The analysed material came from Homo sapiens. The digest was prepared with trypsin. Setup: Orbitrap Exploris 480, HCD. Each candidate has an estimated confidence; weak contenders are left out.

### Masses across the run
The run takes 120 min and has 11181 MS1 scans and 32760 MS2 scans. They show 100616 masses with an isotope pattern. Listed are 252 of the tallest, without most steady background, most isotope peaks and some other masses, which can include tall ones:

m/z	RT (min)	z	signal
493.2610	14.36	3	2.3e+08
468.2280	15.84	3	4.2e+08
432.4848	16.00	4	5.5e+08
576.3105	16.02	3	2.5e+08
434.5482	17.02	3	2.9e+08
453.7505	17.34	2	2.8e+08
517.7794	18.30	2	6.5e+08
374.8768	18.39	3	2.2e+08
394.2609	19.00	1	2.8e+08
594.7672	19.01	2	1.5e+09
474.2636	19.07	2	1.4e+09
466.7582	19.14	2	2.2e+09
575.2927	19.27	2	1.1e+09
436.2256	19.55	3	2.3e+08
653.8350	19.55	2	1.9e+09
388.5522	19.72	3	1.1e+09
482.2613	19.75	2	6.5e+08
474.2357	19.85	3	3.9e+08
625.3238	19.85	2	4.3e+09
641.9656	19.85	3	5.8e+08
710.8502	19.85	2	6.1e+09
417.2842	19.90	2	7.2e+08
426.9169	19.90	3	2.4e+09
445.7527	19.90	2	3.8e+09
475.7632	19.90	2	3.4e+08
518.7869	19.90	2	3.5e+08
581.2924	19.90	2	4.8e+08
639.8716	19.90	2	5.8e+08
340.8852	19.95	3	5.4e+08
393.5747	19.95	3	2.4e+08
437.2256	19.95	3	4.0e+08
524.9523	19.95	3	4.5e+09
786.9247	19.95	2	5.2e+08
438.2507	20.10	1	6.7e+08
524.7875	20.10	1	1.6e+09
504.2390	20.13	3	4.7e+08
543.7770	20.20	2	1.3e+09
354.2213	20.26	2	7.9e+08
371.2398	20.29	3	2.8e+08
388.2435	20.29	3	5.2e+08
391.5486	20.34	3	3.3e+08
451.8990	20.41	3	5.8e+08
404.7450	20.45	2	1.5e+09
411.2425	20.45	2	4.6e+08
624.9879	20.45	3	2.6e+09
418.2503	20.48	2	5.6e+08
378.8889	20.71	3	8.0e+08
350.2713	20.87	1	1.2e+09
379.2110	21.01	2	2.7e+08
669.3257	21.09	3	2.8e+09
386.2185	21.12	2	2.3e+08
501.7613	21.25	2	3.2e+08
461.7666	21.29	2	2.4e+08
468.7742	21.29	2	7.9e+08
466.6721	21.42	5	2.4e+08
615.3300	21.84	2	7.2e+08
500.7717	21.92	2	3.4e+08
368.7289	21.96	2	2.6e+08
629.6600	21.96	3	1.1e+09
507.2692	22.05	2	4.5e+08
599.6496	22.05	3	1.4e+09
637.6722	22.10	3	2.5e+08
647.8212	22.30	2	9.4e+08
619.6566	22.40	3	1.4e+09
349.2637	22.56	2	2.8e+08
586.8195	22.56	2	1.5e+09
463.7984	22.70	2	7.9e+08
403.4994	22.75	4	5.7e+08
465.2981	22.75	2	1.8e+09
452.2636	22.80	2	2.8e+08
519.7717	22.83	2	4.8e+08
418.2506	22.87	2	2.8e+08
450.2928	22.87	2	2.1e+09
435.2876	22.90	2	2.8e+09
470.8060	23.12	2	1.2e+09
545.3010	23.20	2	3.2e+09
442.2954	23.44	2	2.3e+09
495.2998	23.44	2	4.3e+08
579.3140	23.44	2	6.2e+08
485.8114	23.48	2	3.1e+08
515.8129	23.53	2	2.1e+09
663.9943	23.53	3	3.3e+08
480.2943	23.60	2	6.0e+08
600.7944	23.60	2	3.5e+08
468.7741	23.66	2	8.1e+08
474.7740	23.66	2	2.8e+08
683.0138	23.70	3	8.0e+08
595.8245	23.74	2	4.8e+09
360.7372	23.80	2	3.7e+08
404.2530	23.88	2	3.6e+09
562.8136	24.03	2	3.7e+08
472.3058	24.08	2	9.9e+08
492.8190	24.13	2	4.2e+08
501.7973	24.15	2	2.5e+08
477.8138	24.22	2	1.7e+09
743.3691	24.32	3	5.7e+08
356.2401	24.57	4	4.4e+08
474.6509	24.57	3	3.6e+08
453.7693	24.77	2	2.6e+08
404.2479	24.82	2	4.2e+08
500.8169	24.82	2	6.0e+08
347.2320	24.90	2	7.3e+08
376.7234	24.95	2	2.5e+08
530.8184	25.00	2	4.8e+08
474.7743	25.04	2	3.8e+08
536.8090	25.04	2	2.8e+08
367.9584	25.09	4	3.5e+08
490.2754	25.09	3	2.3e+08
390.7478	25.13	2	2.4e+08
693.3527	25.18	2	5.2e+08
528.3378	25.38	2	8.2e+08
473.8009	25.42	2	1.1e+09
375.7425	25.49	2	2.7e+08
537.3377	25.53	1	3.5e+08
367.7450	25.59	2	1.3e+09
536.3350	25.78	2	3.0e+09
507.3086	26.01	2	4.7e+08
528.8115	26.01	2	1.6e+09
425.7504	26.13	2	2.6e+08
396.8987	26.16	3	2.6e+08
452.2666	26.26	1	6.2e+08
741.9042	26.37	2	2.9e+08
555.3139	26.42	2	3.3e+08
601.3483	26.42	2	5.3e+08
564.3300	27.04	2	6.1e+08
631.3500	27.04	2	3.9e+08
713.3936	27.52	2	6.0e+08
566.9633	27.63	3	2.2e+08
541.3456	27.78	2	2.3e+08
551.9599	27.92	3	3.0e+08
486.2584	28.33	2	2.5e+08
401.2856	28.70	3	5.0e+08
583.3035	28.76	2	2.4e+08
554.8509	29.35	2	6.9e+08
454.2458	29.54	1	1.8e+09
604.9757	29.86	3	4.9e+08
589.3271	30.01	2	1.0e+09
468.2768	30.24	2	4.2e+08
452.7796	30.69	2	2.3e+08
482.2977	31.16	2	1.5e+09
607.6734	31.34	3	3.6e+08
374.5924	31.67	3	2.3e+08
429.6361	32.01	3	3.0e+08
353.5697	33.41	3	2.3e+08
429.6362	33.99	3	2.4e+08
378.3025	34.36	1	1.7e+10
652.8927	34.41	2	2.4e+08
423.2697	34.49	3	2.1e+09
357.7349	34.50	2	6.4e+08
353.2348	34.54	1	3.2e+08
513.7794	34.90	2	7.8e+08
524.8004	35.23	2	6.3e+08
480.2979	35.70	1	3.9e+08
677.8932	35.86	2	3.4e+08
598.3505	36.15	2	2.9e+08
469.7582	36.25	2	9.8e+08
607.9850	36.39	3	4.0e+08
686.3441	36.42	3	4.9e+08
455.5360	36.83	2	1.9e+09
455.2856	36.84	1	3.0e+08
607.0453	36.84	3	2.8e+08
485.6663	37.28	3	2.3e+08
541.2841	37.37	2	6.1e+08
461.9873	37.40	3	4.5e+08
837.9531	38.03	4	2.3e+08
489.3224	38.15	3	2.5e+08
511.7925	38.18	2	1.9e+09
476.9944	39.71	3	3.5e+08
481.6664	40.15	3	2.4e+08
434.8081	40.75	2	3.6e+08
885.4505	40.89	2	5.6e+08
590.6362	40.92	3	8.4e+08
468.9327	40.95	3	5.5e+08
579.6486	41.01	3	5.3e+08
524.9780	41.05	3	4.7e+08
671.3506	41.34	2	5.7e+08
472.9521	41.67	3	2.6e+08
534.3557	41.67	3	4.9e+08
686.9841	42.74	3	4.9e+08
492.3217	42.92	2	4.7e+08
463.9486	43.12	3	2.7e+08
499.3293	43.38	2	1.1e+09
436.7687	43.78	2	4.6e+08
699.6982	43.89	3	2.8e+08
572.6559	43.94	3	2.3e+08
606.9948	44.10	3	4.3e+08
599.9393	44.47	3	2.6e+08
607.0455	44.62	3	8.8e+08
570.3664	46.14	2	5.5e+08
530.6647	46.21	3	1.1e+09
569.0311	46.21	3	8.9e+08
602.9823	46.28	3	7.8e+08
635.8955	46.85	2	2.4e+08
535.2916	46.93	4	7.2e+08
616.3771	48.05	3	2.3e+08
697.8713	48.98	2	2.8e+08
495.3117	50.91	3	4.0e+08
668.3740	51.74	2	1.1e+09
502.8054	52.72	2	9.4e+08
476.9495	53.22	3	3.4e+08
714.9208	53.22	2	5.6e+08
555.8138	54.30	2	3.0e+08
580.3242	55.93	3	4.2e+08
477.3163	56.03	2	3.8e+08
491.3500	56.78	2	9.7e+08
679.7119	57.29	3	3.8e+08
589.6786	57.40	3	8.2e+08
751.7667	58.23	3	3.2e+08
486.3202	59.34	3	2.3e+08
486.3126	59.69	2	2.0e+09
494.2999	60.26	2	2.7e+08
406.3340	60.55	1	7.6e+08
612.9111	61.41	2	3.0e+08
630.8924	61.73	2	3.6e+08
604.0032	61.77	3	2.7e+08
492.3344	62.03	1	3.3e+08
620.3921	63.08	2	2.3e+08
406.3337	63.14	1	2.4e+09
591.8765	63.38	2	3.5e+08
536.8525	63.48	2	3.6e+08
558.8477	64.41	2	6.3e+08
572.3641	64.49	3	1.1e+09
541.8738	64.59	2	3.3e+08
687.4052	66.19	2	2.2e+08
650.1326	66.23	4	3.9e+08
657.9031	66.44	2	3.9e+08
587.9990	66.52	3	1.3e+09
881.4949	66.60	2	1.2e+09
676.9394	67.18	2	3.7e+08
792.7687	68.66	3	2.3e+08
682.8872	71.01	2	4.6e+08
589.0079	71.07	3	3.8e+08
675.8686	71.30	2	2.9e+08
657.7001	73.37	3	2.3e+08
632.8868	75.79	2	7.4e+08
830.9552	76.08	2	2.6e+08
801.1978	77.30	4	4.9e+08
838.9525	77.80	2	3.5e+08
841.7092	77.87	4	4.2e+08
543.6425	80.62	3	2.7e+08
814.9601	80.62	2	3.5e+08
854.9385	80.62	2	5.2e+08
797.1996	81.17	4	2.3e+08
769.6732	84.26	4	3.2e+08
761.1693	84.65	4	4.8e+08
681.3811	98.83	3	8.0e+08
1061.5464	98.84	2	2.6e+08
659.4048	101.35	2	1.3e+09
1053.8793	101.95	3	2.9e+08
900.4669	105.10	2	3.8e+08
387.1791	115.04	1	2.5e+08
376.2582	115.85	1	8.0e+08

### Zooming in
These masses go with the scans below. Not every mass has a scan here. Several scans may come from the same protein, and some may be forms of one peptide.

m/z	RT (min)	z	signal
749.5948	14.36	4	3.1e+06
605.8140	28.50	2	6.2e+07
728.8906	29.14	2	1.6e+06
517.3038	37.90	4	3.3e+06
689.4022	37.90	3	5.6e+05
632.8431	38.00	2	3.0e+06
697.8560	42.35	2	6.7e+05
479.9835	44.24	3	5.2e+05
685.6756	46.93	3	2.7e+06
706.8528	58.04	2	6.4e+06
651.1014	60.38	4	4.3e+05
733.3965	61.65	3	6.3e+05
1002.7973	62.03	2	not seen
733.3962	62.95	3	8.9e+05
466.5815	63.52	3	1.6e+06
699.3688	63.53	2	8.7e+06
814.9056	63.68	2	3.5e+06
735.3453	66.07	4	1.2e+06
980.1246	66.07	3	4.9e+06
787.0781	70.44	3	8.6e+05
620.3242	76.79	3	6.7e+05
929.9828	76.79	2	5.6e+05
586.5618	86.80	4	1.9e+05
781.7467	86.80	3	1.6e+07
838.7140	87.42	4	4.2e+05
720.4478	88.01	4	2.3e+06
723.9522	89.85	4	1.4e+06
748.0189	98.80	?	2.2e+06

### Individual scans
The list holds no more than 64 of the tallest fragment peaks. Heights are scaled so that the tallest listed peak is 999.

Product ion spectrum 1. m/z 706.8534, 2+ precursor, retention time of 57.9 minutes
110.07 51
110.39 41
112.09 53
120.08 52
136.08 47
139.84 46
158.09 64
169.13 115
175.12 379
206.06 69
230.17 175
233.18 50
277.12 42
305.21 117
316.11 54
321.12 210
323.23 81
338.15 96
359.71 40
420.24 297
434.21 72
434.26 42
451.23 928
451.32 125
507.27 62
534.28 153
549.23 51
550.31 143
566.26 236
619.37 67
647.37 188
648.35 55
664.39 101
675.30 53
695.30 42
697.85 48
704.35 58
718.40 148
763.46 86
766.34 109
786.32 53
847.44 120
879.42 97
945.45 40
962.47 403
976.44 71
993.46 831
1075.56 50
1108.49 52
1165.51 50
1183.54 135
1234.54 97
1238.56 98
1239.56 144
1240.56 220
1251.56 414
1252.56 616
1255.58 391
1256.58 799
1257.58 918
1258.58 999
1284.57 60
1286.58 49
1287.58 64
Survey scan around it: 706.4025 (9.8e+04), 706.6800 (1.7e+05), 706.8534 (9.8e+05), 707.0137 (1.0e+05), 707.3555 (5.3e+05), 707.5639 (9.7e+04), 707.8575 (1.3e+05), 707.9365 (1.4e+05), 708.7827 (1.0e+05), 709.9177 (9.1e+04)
First choice: [TMTpro]-DNLAEDIM[Dioxidation]R
Confidence: probable
Matched peaks: 175.12 y1 | 338.15 y2 | 451.23 y3 | 566.26 y4 | 695.30 y5 | 766.34 y6 | 879.42 y7 | 993.46 y8 | 420.24 b1 | 534.28 b2 | 647.37 b3 | 718.40 b4 | 847.44 b5 | 962.47 b6 | 1075.56 b7 | 158.09 y1-NH3 | 321.12 y2-NH3 | 434.21 y3-NH3 | 549.23 y4-NH3 | 976.44 y8-NH3 | 945.45 b6-NH3 | 619.37 a3 | 697.85 prec-H2O²⁺ | 277.12 internal IM[Dioxidation] | 316.11 internal AED | 112.09 imm. R-NH3 | 305.21 intact tag

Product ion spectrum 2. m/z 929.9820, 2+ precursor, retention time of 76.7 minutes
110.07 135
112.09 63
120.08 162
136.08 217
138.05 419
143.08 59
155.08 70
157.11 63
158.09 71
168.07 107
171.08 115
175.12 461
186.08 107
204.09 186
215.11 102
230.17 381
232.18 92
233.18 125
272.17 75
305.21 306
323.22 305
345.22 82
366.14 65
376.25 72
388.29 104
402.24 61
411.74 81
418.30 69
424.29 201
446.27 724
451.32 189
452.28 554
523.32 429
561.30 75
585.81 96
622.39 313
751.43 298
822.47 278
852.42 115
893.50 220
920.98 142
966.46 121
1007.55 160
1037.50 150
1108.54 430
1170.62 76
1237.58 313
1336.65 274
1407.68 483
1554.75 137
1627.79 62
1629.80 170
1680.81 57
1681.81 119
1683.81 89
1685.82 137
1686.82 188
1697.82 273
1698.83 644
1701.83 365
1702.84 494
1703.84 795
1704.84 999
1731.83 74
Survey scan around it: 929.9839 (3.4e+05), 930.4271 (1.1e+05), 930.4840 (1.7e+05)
First choice: [TMTpro]-FAVEAANYQDTIGR
Confidence: secure
Matched peaks: 175.12 y1 | 345.22 y3 | 446.27 y4 | 561.30 y5 | 852.42 y7 | 966.46 y8 | 1037.50 y9 | 1108.54 y10 | 1237.58 y11 | 1336.65 y12 | 1407.68 y13 | 452.28 b1 | 523.32 b2 | 622.39 b3 | 751.43 b4 | 822.47 b5 | 893.50 b6 | 1007.55 b7 | 1170.62 b8 | 157.11 y1-H2O | 158.09 y1-NH3 | 215.11 y2-NH3 | 424.29 a1 | 920.98 prec-H2O²⁺ | 143.08 internal AA | 112.09 imm. R-NH3 | 120.08 imm. F | 136.08 imm. Y | 305.21 intact tag

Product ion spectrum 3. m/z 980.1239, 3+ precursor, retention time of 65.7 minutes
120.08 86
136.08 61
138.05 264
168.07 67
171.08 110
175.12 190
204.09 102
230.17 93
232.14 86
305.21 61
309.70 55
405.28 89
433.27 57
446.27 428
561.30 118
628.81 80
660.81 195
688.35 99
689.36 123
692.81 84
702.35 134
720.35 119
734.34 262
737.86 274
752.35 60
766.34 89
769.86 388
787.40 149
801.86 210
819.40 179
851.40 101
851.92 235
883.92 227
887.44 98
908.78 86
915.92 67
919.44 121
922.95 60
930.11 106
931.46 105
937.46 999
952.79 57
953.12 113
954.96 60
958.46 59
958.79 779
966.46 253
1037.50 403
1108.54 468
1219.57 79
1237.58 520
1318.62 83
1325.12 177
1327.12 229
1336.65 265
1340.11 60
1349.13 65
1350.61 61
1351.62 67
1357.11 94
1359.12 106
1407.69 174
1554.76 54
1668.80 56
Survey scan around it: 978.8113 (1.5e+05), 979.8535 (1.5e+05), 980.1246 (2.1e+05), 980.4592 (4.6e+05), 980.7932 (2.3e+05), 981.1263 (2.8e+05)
Compared with scan 2, the neutral mass is about 1079.40 Da heavier. Shared peaks include scan 2's y4, y5, y8, y9, y10, y11, y12 and y13.
First choice: [TMTpro]-QM[Oxidation]REM[Oxidation]EENFAVEAANYQDTIGR
Confidence: secure
Matched peaks: 175.12 y1 | 232.14 y2 | 446.27 y4 | 561.30 y5 | 689.36 y6 | 966.46 y8 | 1037.50 y9 | 1108.54 y10 | 1237.58 y11 | 1336.65 y12 | 1407.69 y13 | 1554.76 y14 | 1668.80 y15 | 433.27 b1 | 692.81 b8²⁺ | 766.34 b9²⁺ | 801.86 b10²⁺ | 851.40 b11²⁺ | 915.92 b12²⁺ | 1219.57 y11-H2O | 405.28 a1 | 958.79 prec-CH4SO³⁺ | 120.08 imm. F | 136.08 imm. Y | 305.21 intact tag

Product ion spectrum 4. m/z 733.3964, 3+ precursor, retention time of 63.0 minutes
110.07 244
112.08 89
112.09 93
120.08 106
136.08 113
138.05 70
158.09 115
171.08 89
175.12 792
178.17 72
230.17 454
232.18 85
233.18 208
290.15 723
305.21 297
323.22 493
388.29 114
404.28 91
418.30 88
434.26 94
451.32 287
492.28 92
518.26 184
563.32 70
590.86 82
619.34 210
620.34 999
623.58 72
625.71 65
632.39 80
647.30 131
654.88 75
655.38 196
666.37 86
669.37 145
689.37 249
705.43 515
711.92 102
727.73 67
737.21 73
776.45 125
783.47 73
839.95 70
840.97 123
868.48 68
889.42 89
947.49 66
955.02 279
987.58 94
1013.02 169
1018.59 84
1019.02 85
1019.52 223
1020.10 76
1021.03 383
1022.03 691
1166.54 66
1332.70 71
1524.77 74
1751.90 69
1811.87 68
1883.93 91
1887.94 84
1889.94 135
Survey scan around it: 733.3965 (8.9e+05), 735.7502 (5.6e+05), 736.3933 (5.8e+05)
First choice: [TMTpro]-TNEK[TMTpro]VELQ[Deamidated]ELN[Deamidated]DR
Confidence: secure
Matched peaks: 175.12 y1 | 290.15 y2 | 518.26 y4 | 647.30 y5 | 889.42 y7 | 839.95 y11²⁺ | 590.86 b5²⁺ | 655.38 b6²⁺ | 711.92 b7²⁺ | 776.45 b8²⁺ | 840.97 b9²⁺ | 955.02 b11²⁺ | 158.09 y1-NH3 | 727.73 prec-NH3³⁺ | 112.09 imm. R-NH3 | 305.21 intact tag

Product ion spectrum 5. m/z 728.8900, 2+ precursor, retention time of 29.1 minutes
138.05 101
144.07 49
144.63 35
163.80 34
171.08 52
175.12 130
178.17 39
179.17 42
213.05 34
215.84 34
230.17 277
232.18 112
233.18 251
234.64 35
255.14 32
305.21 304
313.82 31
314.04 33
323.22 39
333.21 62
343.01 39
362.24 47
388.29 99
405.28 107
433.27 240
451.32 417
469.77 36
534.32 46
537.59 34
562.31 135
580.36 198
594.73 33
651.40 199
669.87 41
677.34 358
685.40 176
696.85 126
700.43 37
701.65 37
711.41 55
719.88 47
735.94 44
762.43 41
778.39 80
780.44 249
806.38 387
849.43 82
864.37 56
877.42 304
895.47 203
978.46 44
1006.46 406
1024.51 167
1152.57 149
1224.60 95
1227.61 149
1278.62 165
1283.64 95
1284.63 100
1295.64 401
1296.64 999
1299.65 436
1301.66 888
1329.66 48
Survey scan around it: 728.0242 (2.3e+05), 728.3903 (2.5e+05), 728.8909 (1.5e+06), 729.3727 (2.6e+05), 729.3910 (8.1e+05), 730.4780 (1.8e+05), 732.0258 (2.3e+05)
First choice: [TMTpro]-QEDEAEK[TMTpro]
Confidence: secure
Matched peaks: 451.32 y1 | 580.36 y2 | 651.40 y3 | 780.44 y4 | 895.47 y5 | 1024.51 y6 | 433.27 b1 | 562.31 b2 | 677.34 b3 | 806.38 b4 | 877.42 b5 | 1006.46 b6 | 762.43 y4-H2O | 405.28 a1 | 534.32 a2 | 778.39 a4 | 849.43 a5 | 978.46 a6 | 719.88 prec-H2O²⁺ | 305.21 intact tag

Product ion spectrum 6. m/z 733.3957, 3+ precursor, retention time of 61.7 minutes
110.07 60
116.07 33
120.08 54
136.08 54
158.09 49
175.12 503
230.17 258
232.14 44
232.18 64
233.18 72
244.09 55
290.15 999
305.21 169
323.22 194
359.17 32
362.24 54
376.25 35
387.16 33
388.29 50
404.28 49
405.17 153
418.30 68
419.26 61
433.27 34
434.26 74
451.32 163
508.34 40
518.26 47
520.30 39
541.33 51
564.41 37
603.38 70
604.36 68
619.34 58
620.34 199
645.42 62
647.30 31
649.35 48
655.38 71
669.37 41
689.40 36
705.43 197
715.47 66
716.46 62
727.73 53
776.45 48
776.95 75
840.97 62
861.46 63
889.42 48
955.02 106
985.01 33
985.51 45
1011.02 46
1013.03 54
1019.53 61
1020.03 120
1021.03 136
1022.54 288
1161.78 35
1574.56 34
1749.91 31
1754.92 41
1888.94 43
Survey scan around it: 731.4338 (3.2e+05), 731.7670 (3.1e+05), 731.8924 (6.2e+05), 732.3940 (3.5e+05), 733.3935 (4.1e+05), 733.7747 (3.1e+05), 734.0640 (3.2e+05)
The same precursor as scan 4. Shared peaks include that scan's b8²⁺, b9²⁺, b11²⁺, y1, y2, y4, y5 and y7.
First choice: [TMTpro]-TNEK[TMTpro]VELQ[Deamidated]ELN[Deamidated]DR
Confidence: secure
Matched peaks: 175.12 y1 | 290.15 y2 | 405.17 y3 | 518.26 y4 | 647.30 y5 | 889.42 y7 | 520.30 b2 | 649.35 b3 | 541.33 b4²⁺ | 655.38 b6²⁺ | 776.45 b8²⁺ | 840.97 b9²⁺ | 955.02 b11²⁺ | 158.09 y1-NH3 | 387.16 y3-H2O | 305.21 intact tag | 776.95 b8²⁺+i

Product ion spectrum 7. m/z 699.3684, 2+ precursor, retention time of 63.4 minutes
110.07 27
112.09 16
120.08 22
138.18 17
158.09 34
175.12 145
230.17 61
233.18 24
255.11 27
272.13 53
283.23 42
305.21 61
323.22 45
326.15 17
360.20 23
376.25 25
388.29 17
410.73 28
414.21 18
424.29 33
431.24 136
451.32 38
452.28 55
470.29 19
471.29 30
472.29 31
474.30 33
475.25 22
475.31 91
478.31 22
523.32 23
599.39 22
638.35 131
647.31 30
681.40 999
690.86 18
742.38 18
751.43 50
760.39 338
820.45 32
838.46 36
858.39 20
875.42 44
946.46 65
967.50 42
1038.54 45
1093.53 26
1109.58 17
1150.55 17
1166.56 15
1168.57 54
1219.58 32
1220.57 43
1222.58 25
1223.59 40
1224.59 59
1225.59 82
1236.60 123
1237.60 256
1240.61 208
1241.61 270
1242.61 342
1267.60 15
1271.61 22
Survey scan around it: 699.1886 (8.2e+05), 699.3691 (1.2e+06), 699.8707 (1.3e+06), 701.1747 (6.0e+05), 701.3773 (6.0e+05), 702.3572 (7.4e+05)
First choice: [TMTpro]-FADLSEAANR
Confidence: secure
Matched peaks: 175.12 y1 | 360.20 y3 | 431.24 y4 | 647.31 y6 | 760.39 y7 | 875.42 y8 | 946.46 y9 | 452.28 b1 | 523.32 b2 | 638.35 b3 | 751.43 b4 | 838.46 b5 | 967.50 b6 | 1038.54 b7 | 1109.58 b8 | 158.09 y1-NH3 | 272.13 y2-NH3 | 414.21 y4-NH3 | 742.38 y7-H2O | 858.39 y8-NH3 | 820.45 b5-H2O | 424.29 a1 | 690.86 prec-NH3²⁺ | 112.09 imm. R-NH3 | 120.08 imm. F | 305.21 intact tag

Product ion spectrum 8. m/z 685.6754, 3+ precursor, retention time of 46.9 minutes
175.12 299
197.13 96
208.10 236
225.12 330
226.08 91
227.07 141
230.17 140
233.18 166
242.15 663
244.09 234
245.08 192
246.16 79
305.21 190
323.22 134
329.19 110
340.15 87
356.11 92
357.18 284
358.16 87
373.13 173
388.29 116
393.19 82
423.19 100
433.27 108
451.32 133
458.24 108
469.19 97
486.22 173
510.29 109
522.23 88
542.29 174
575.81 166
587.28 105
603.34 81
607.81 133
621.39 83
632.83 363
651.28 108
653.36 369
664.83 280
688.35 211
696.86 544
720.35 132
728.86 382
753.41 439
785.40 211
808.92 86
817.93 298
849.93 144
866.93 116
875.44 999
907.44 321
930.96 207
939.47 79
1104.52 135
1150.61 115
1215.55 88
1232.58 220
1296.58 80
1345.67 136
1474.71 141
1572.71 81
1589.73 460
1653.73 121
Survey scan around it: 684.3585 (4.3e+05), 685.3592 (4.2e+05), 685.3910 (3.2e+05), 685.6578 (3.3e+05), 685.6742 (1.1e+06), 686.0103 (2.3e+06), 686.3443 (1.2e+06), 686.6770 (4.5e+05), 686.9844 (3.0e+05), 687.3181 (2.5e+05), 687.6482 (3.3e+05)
First choice: LQDEIQNMK[TMTpro]EEM[Oxidation]AR
Confidence: secure
Matched peaks: 175.12 y1 | 246.16 y2 | 393.19 y3 | 522.23 y4 | 651.28 y5 | 542.29 y6²⁺ | 607.81 y7²⁺ | 664.83 y8²⁺ | 728.86 y9²⁺ | 785.40 y10²⁺ | 849.93 y11²⁺ | 907.44 y12²⁺ | 242.15 b2 | 357.18 b3 | 486.22 b4 | 329.19 y3-CH4SO | 458.24 y4-CH4SO | 587.28 y5-CH4SO | 510.29 y6-CH4SO²⁺ | 575.81 y7-CH4SO²⁺ | 632.83 y8-CH4SO²⁺ | 696.86 y9-CH4SO²⁺ | 720.35 y9-NH3²⁺ | 753.41 y10-CH4SO²⁺ | 817.93 y11-CH4SO²⁺ | 875.44 y12-CH4SO²⁺ | 225.12 b2-NH3 | 340.15 b3-NH3 | 469.19 b4-NH3 | 358.16 internal DEI | 373.13 internal QDE | 305.21 intact tag

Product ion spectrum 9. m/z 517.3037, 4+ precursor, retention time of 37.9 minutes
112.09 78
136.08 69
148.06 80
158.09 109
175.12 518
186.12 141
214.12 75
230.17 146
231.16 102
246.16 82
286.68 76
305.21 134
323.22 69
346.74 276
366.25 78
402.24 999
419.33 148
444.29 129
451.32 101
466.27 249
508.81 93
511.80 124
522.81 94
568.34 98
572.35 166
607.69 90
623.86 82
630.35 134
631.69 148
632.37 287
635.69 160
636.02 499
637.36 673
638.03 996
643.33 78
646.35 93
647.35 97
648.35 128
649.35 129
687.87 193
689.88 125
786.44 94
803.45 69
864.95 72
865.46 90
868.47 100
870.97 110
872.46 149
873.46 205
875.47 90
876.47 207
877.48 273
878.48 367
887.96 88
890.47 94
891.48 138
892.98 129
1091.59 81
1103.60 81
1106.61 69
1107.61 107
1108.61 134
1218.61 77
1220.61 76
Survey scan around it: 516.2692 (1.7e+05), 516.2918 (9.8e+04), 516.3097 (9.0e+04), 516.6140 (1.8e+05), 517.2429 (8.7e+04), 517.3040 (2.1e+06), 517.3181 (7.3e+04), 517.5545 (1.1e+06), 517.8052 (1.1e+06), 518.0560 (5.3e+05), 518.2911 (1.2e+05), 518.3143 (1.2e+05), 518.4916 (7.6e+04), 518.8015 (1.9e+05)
First choice: [TMTpro]-RQVDQLTND[Methyl]K[TMTpro]AR
Confidence: probable
Matched peaks: 175.12 y1 | 246.16 y2 | 511.80 y6²⁺ | 568.34 y7²⁺ | 632.37 y8²⁺ | 689.88 y9²⁺ | 803.45 y11²⁺ | 231.16 b1²⁺ | 402.24 b4²⁺ | 466.27 b5²⁺ | 522.81 b6²⁺ | 630.35 b8²⁺ | 607.69 b10³⁺ | 158.09 y1-NH3 | 623.86 y8-NH3²⁺ | 572.35 b2-NH3 | 286.68 b2-NH3²⁺ | 786.44 b4-NH3 | 112.09 imm. R-NH3 | 305.21 intact tag

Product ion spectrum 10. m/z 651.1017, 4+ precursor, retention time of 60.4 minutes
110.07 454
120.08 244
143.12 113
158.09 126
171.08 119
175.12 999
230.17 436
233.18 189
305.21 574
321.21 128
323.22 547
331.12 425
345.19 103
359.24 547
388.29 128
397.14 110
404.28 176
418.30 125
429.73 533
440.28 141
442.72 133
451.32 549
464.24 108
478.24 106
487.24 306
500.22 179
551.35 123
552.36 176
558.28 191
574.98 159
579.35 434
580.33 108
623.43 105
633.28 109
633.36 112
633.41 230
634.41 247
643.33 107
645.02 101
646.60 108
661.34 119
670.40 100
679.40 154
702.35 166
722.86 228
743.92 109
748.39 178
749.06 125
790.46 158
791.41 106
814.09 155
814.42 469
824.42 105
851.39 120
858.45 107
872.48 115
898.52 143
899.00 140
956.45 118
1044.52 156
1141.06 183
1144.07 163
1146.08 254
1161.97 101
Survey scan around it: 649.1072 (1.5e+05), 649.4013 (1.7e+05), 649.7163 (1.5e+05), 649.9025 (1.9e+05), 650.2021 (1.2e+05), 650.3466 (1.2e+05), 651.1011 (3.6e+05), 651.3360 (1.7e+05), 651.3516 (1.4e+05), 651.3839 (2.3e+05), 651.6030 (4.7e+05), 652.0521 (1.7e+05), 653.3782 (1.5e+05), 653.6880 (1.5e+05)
First choice: [TMTpro]-SK[TMTpro]FADLSEAAN[Deamidated]RNNDALR
Confidence: secure
Matched peaks: 175.12 y1 | 359.24 y3 | 702.35 y6 | 858.45 y7 | 429.73 y7²⁺ | 487.24 y8²⁺ | 1044.52 y9 | 558.28 y10²⁺ | 722.86 y13²⁺ | 579.35 b5²⁺ | 679.40 b7²⁺ | 743.92 b8²⁺ | 872.48 b11²⁺ | 748.39 b15³⁺ | 158.09 y1-NH3 | 956.45 y8-NH3 | 478.24 y8-H2O²⁺ | 670.40 b7-H2O²⁺ | 646.60 prec-H2O⁴⁺ | 500.22 internal N[Deamidated]RNN | 120.08 imm. F | 305.21 intact tag

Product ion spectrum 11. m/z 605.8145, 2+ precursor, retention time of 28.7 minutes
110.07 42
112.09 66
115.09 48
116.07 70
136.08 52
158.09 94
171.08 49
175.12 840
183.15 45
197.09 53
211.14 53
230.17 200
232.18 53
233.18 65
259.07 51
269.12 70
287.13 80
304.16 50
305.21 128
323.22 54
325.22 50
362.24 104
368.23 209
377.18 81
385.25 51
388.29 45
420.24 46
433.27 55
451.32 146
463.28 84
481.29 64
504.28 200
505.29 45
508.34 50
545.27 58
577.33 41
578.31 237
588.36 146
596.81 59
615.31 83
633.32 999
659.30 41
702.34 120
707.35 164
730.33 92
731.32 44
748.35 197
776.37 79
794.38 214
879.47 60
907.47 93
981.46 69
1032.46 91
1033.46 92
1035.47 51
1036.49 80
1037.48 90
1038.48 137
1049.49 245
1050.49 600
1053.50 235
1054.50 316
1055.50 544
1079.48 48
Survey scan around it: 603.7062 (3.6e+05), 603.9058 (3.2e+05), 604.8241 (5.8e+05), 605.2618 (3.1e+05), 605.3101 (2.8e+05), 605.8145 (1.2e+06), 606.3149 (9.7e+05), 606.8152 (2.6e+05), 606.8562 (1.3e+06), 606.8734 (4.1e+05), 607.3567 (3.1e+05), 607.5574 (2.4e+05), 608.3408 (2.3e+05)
First choice: [TMTpro]-GTN[Deamidated]ESLER
Confidence: secure
Matched peaks: 175.12 y1 | 304.16 y2 | 504.28 y4 | 633.32 y5 | 748.35 y6 | 362.24 b1 | 463.28 b2 | 578.31 b3 | 707.35 b4 | 794.38 b5 | 907.47 b6 | 158.09 y1-NH3 | 287.13 y2-NH3 | 615.31 y5-H2O | 730.33 y6-H2O | 731.32 y6-NH3 | 776.37 b5-H2O | 879.47 a6 | 596.81 prec-H2O²⁺ | 112.09 imm. R-NH3 | 305.21 intact tag

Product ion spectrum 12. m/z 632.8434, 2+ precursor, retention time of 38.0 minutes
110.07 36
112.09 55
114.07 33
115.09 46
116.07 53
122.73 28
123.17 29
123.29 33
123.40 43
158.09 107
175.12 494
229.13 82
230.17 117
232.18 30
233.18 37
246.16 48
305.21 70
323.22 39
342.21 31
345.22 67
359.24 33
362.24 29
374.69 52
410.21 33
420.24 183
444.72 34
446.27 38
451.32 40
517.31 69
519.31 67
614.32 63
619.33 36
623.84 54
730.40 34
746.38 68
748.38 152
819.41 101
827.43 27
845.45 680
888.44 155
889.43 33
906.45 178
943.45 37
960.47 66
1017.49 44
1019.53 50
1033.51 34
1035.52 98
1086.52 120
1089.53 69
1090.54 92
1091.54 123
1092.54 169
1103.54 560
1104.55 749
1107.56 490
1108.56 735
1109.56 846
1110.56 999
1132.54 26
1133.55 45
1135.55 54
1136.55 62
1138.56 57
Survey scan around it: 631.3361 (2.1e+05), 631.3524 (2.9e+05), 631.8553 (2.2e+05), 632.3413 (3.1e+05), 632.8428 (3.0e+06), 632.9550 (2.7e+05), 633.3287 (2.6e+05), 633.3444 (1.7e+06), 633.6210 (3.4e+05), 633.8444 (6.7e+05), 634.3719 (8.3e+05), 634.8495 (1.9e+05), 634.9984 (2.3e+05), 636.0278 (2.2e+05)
First choice: [TMTpro]-DVDNASLAR
Confidence: secure
Matched peaks: 175.12 y1 | 246.16 y2 | 359.24 y3 | 446.27 y4 | 517.31 y5 | 746.38 y7 | 845.45 y8 | 420.24 b1 | 519.31 b2 | 748.38 b4 | 819.41 b5 | 906.45 b6 | 1019.53 b7 | 158.09 y1-NH3 | 229.13 y2-NH3 | 342.21 y3-NH3 | 614.32 y6-NH3 | 827.43 y8-H2O | 888.44 b6-H2O | 889.43 b6-NH3 | 623.84 prec-H2O²⁺ | 112.09 imm. R-NH3 | 305.21 intact tag

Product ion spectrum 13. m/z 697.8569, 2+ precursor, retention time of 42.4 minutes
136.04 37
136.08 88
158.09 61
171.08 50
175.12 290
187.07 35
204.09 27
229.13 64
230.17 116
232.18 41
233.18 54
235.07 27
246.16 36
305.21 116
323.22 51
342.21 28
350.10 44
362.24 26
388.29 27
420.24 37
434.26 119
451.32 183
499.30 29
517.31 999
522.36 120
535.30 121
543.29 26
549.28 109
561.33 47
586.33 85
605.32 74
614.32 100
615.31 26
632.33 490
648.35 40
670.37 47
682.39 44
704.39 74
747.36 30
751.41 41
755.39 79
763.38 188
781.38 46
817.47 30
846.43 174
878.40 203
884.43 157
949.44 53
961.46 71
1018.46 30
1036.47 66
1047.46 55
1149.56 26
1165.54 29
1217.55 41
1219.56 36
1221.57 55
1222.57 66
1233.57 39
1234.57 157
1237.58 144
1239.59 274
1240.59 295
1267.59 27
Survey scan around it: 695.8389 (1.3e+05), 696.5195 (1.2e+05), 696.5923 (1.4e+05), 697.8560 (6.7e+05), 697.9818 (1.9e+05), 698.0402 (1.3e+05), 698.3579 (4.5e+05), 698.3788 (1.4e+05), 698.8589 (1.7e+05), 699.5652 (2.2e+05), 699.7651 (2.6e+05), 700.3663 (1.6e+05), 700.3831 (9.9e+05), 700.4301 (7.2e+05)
Against scan 12, this peptide measures about 130.03 Da heavier. The peaks in common include scan 12's y1, y2 and y5. Shifted by that mass: scan 12's b4 to 878.40 (b5 here), b5 to 949.44 (b6 here), b6 to 1036.47 (b7 here), b7 to 1149.56 (b8 here).
First choice: [TMTpro]-Q[Deamidated]DVDN[Deamidated]ASLAR
Confidence: secure
Matched peaks: 175.12 y1 | 246.16 y2 | 517.31 y5 | 632.33 y6 | 747.36 y7 | 846.43 y8 | 961.46 y9 | 434.26 b1 | 549.28 b2 | 648.35 b3 | 763.38 b4 | 878.40 b5 | 949.44 b6 | 1036.47 b7 | 1149.56 b8 | 158.09 y1-NH3 | 229.13 y2-NH3 | 342.21 y3-NH3 | 499.30 y5-H2O | 614.32 y6-H2O | 615.31 y6-NH3 | 1018.46 b7-H2O | 187.07 internal N[Deamidated]A | 305.21 intact tag

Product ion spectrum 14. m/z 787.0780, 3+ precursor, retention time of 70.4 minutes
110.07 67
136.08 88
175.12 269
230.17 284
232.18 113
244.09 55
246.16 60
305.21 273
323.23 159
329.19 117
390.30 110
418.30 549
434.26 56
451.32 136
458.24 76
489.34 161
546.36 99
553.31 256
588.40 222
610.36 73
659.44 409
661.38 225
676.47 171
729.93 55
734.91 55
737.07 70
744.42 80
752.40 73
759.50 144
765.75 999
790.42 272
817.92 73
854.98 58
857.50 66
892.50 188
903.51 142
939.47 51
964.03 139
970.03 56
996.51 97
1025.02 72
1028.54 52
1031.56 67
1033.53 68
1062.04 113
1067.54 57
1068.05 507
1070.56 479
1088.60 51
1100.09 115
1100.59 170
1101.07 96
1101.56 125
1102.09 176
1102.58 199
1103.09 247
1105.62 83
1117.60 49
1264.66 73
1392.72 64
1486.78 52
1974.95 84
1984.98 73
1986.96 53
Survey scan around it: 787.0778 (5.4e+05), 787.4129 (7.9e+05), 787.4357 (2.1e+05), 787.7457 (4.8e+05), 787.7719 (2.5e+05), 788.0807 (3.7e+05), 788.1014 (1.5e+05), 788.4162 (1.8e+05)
Compared with scan 8, this peptide measures about 304.21 Da heavier. Shared peaks include that scan's y1 and y2. Moved by the same mass: that scan's b2 to 546.36, b3 to 661.38, b4 to 790.42.
First choice: [TMTpro]-LQDEIQNMK[TMTpro]EEM[Oxidation]AR
Confidence: favoured
Competing matches: [TMTpro]-LQDEIQNM[Oxidation]K[TMTpro]EEMAR - outside chance
These differ only in where the modification sits.
Matched peaks for the first candidate: 175.12 y1 | 246.16 y2 | 418.30 b1 | 546.36 b2 | 661.38 b3 | 790.42 b4 | 903.51 b5 | 1031.56 b6 | 854.98 b9²⁺ | 329.19 y3-CH4SO | 458.24 y4-CH4SO | 1264.66 y8-CH4SO | 1392.72 y9-CH4SO | 390.30 a1 | 765.75 prec-CH4SO³⁺ | 305.21 intact tag

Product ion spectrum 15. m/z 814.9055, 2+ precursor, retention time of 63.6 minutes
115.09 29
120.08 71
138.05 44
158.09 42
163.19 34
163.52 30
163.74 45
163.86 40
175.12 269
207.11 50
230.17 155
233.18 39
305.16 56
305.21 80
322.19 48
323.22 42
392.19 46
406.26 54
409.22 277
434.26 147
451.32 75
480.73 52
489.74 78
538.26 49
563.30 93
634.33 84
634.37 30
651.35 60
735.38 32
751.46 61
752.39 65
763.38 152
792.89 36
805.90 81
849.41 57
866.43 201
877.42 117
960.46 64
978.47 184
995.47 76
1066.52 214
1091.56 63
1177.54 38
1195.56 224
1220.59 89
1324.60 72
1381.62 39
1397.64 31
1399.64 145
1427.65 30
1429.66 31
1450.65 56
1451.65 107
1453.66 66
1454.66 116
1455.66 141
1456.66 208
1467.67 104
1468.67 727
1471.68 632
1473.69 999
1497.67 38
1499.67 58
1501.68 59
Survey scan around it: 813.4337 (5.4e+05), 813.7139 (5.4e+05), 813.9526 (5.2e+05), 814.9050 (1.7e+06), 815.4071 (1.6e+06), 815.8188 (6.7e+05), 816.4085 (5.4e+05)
First choice: [TMTpro]-EEAENTLQ[Deamidated]SFR
Confidence: secure
Matched peaks: 175.12 y1 | 322.19 y2 | 409.22 y3 | 538.26 y4 | 651.35 y5 | 752.39 y6 | 866.43 y7 | 995.47 y8 | 1066.52 y9 | 1195.56 y10 | 434.26 b1 | 563.30 b2 | 634.33 b3 | 763.38 b4 | 877.42 b5 | 978.47 b6 | 1091.56 b7 | 1220.59 b8 | 158.09 y1-NH3 | 305.16 y2-NH3 | 392.19 y3-NH3 | 849.41 y7-NH3 | 1177.54 y10-H2O | 960.46 b6-H2O | 406.26 a1 | 735.38 a4 | 805.90 prec-H2O²⁺ | 120.08 imm. F | 305.21 intact tag

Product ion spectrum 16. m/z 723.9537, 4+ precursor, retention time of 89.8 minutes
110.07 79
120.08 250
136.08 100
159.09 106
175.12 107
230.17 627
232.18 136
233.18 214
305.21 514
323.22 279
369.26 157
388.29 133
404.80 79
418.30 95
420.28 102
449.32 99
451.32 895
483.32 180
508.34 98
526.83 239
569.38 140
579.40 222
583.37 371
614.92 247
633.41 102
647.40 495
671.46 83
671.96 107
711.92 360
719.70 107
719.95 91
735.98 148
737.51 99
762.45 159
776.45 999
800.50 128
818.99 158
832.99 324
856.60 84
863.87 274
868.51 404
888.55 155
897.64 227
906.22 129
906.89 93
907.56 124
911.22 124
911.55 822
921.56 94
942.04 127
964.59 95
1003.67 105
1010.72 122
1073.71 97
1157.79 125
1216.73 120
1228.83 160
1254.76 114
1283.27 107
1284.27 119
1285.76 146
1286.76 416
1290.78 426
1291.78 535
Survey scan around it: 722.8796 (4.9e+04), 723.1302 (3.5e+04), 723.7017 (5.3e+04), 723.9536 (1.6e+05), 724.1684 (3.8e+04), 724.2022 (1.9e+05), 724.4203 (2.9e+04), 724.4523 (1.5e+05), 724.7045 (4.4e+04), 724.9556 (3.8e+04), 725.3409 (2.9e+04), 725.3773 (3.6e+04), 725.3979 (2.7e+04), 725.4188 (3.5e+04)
First choice: no confident match

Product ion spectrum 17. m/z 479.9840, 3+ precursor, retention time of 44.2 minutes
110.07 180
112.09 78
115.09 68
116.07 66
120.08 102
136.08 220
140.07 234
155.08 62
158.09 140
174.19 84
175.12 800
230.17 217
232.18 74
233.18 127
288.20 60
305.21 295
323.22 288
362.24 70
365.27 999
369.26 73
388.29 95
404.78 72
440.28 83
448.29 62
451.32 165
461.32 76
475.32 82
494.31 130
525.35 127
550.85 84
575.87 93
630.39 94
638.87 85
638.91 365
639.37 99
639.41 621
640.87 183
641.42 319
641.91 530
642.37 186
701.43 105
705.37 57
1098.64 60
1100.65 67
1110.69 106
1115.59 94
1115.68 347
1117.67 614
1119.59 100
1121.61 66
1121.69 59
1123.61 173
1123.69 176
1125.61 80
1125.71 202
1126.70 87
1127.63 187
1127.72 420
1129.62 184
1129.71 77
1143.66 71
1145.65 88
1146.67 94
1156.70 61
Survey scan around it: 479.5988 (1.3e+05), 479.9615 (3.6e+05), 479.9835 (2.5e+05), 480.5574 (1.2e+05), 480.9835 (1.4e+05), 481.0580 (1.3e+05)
First choice: [TMTpro]-K[TMTpro]ALQTLR
Confidence: probable
Matched peaks: 175.12 y1 | 288.20 y2 | 630.39 y5 | 701.43 y6 | 369.26 b1²⁺ | 404.78 b2²⁺ | 461.32 b3²⁺ | 525.35 b4²⁺ | 575.87 b5²⁺ | 158.09 y1-NH3 | 112.09 imm. R-NH3 | 305.21 intact tag

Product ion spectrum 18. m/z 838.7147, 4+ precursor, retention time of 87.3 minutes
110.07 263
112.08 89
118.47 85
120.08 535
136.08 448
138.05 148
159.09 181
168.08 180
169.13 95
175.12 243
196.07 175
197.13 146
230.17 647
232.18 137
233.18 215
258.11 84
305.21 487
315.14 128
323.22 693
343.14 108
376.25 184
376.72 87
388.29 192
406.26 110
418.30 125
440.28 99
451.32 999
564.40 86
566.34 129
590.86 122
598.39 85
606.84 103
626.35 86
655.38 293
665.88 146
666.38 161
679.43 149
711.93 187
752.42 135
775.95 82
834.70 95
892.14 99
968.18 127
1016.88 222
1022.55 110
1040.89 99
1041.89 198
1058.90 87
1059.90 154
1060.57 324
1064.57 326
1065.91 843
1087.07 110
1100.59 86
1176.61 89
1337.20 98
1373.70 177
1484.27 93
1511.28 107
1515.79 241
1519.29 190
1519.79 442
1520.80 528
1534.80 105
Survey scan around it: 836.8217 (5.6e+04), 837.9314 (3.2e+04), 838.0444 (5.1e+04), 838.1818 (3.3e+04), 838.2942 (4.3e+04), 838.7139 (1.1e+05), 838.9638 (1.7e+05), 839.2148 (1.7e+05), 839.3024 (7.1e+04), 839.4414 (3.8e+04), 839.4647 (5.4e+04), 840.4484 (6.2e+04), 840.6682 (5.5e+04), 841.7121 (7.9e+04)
Against scan 4, the neutral mass is about 1153.66 Da heavier. Recurring here: scan 4's b5²⁺, b6²⁺ and b7²⁺.
First choice: [TMTpro]-TNEK[TMTpro]VELQELNDRFANYIDK[TMTpro]
Confidence: probable
Matched peaks: 451.32 y1 | 566.34 y2 | 679.43 y3 | 665.88 y8²⁺ | 406.26 b1 | 590.86 b5²⁺ | 655.38 b6²⁺ | 711.93 b7²⁺ | 775.95 b8²⁺ | 1337.20 b17²⁺ | 120.08 imm. F | 136.08 imm. Y | 305.21 intact tag | 666.38 y8²⁺+i

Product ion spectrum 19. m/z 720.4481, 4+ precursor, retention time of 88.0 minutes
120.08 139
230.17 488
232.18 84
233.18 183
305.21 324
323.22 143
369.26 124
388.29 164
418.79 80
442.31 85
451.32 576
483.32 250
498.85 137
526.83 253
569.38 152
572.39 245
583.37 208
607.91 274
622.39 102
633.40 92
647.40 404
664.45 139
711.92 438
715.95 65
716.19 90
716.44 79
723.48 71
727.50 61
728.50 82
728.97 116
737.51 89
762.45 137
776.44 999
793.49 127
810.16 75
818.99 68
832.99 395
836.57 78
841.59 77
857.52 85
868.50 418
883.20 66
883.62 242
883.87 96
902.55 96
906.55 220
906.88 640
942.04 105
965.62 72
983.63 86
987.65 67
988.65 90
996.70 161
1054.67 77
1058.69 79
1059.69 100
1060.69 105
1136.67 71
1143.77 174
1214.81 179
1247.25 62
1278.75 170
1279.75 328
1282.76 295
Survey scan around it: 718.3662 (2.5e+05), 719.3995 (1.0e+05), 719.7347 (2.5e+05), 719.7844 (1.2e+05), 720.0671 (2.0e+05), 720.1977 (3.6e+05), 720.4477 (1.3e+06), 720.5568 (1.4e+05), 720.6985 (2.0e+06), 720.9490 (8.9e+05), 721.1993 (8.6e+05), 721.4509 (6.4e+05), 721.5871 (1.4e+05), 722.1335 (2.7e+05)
First choice: [TMTpro]-K[TMTpro]VESLQEEIAFLK[TMTpro]K[TMTpro]
Confidence: secure
Matched peaks: 451.32 y1 | 883.62 y2 | 442.31 y2²⁺ | 996.70 y3 | 498.85 y3²⁺ | 1143.77 y4 | 572.39 y4²⁺ | 1214.81 y5 | 607.91 y5²⁺ | 664.45 y6²⁺ | 728.97 y7²⁺ | 793.49 y8²⁺ | 857.52 y9²⁺ | 737.51 b1 | 369.26 b1²⁺ | 836.57 b2 | 418.79 b2²⁺ | 965.62 b3 | 483.32 b3²⁺ | 526.83 b4²⁺ | 583.37 b5²⁺ | 647.40 b6²⁺ | 711.92 b7²⁺ | 776.44 b8²⁺ | 832.99 b9²⁺ | 868.50 b10²⁺ | 942.04 b11²⁺ | 810.16 b13³⁺ | 715.95 prec-H2O⁴⁺ | 716.19 prec-NH3⁴⁺ | 120.08 imm. F | 305.21 intact tag | 716.44 prec-NH3⁴⁺+i

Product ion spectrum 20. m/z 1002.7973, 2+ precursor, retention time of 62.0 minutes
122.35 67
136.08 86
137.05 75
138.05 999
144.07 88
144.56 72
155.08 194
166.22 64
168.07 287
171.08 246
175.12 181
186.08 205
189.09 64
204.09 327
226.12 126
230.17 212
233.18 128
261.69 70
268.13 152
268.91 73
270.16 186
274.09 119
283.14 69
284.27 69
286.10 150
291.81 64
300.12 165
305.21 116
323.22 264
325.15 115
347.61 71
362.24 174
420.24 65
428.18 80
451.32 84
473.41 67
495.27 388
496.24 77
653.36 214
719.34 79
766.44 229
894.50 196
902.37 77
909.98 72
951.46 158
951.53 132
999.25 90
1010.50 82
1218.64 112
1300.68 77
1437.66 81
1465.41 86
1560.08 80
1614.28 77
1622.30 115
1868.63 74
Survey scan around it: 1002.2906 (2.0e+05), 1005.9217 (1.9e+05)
First choice: unidentified

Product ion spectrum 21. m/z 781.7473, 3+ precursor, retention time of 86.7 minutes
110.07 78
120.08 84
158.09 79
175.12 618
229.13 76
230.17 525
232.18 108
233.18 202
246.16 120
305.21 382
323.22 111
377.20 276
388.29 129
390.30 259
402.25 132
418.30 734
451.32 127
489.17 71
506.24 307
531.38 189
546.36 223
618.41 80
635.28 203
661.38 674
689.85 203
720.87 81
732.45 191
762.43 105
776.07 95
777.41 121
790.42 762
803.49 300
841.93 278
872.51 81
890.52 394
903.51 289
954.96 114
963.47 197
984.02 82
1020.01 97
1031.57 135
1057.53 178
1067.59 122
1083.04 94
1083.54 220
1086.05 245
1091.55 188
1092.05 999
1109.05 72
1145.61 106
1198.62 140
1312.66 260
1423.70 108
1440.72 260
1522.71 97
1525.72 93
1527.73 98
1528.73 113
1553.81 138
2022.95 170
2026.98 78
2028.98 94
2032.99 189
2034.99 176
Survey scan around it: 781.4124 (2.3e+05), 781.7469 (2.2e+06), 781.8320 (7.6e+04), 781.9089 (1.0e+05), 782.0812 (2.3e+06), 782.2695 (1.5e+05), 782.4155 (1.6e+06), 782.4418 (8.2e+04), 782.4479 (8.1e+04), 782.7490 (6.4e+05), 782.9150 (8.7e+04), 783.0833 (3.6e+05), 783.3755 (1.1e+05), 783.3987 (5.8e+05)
First choice: [TMTpro]-LQDEIQNMK[TMTpro]EEMAR
Confidence: secure
Matched peaks: 175.12 y1 | 246.16 y2 | 377.20 y3 | 506.24 y4 | 635.28 y5 | 1067.59 y6 | 1198.62 y7 | 1312.66 y8 | 1440.72 y9 | 720.87 y9²⁺ | 1553.81 y10 | 777.41 y10²⁺ | 841.93 y11²⁺ | 963.47 y13²⁺ | 418.30 b1 | 546.36 b2 | 661.38 b3 | 790.42 b4 | 903.51 b5 | 1031.57 b6 | 1145.61 b7 | 984.02 b11²⁺ | 158.09 y1-NH3 | 229.13 y2-NH3 | 1423.70 y9-NH3 | 954.96 y13-NH3²⁺ | 390.30 a1 | 762.43 a4 | 776.07 prec-NH3³⁺ | 305.21 intact tag

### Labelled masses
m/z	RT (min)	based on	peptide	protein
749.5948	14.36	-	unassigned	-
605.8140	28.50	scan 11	[TMTpro]-GTN[Deamidated]ESLER	VIM (or a close relative)
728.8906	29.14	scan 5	[TMTpro]-QEDEAEK[TMTpro]	SLC2A5 (or a close relative)
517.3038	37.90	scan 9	[TMTpro]-RQVDQLTND[Methyl]K[TMTpro]AR	VIM
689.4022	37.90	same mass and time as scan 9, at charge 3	[TMTpro]-RQVDQLTND[Methyl]K[TMTpro]AR	VIM
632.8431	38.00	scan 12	[TMTpro]-DVDNASLAR	VIM
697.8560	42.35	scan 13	[TMTpro]-Q[Deamidated]DVDN[Deamidated]ASLAR	VIM
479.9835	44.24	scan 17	[TMTpro]-K[TMTpro]ALQTLR	SLC2A5
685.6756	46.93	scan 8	LQDEIQNMK[TMTpro]EEM[Oxidation]AR	VIM
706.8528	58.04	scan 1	[TMTpro]-DNLAEDIM[Dioxidation]R	VIM
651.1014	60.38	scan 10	[TMTpro]-SK[TMTpro]FADLSEAAN[Deamidated]RNNDALR	VIM
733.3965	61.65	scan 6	[TMTpro]-TNEK[TMTpro]VELQ[Deamidated]ELN[Deamidated]DR	VIM (or a close relative)
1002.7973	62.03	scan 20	unassigned	-
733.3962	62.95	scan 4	[TMTpro]-TNEK[TMTpro]VELQ[Deamidated]ELN[Deamidated]DR	VIM (or a close relative)
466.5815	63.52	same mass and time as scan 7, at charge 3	[TMTpro]-FADLSEAANR	VIM
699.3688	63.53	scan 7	[TMTpro]-FADLSEAANR	VIM
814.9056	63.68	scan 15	[TMTpro]-EEAENTLQ[Deamidated]SFR	VIM
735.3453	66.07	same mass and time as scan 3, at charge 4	[TMTpro]-QM[Oxidation]REM[Oxidation]EENFAVEAANYQDTIGR	VIM
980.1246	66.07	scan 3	[TMTpro]-QM[Oxidation]REM[Oxidation]EENFAVEAANYQDTIGR	VIM
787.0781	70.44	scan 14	[TMTpro]-LQDEIQNMK[TMTpro]EEM[Oxidation]AR (site uncertain)	VIM
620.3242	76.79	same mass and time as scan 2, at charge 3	[TMTpro]-FAVEAANYQDTIGR	VIM
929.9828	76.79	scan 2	[TMTpro]-FAVEAANYQDTIGR	VIM
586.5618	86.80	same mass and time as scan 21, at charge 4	[TMTpro]-LQDEIQNMK[TMTpro]EEMAR	VIM
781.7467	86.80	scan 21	[TMTpro]-LQDEIQNMK[TMTpro]EEMAR	VIM
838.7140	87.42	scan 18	[TMTpro]-TNEK[TMTpro]VELQELNDRFANYIDK[TMTpro]	VIM
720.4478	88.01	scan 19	[TMTpro]-K[TMTpro]VESLQEEIAFLK[TMTpro]K[TMTpro]	VIM
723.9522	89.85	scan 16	unassigned	-
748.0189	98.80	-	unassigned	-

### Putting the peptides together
- Scans 1, 2, 3, 4, 6, 7, 8, 9, 10, 11, 12, 13, 14, 15, 18, 19 and 21: 14 peptides of Vimentin (VIM, P08670). These scans cover residues 101-120, 159-170, 176-184, 197-217, 223-236, 293-310 and 335-378 of its 466 residues. 2 of the peptides could also come from a close relative.
- Scans 5 and 17: 2 peptides of Solute carrier family 2, facilitated glucose transporter member 5 (SLC2A5, P22732). These scans cover residues 232-238 and 252-258 of its 501 residues. 1 of the peptides could also come from a close relative.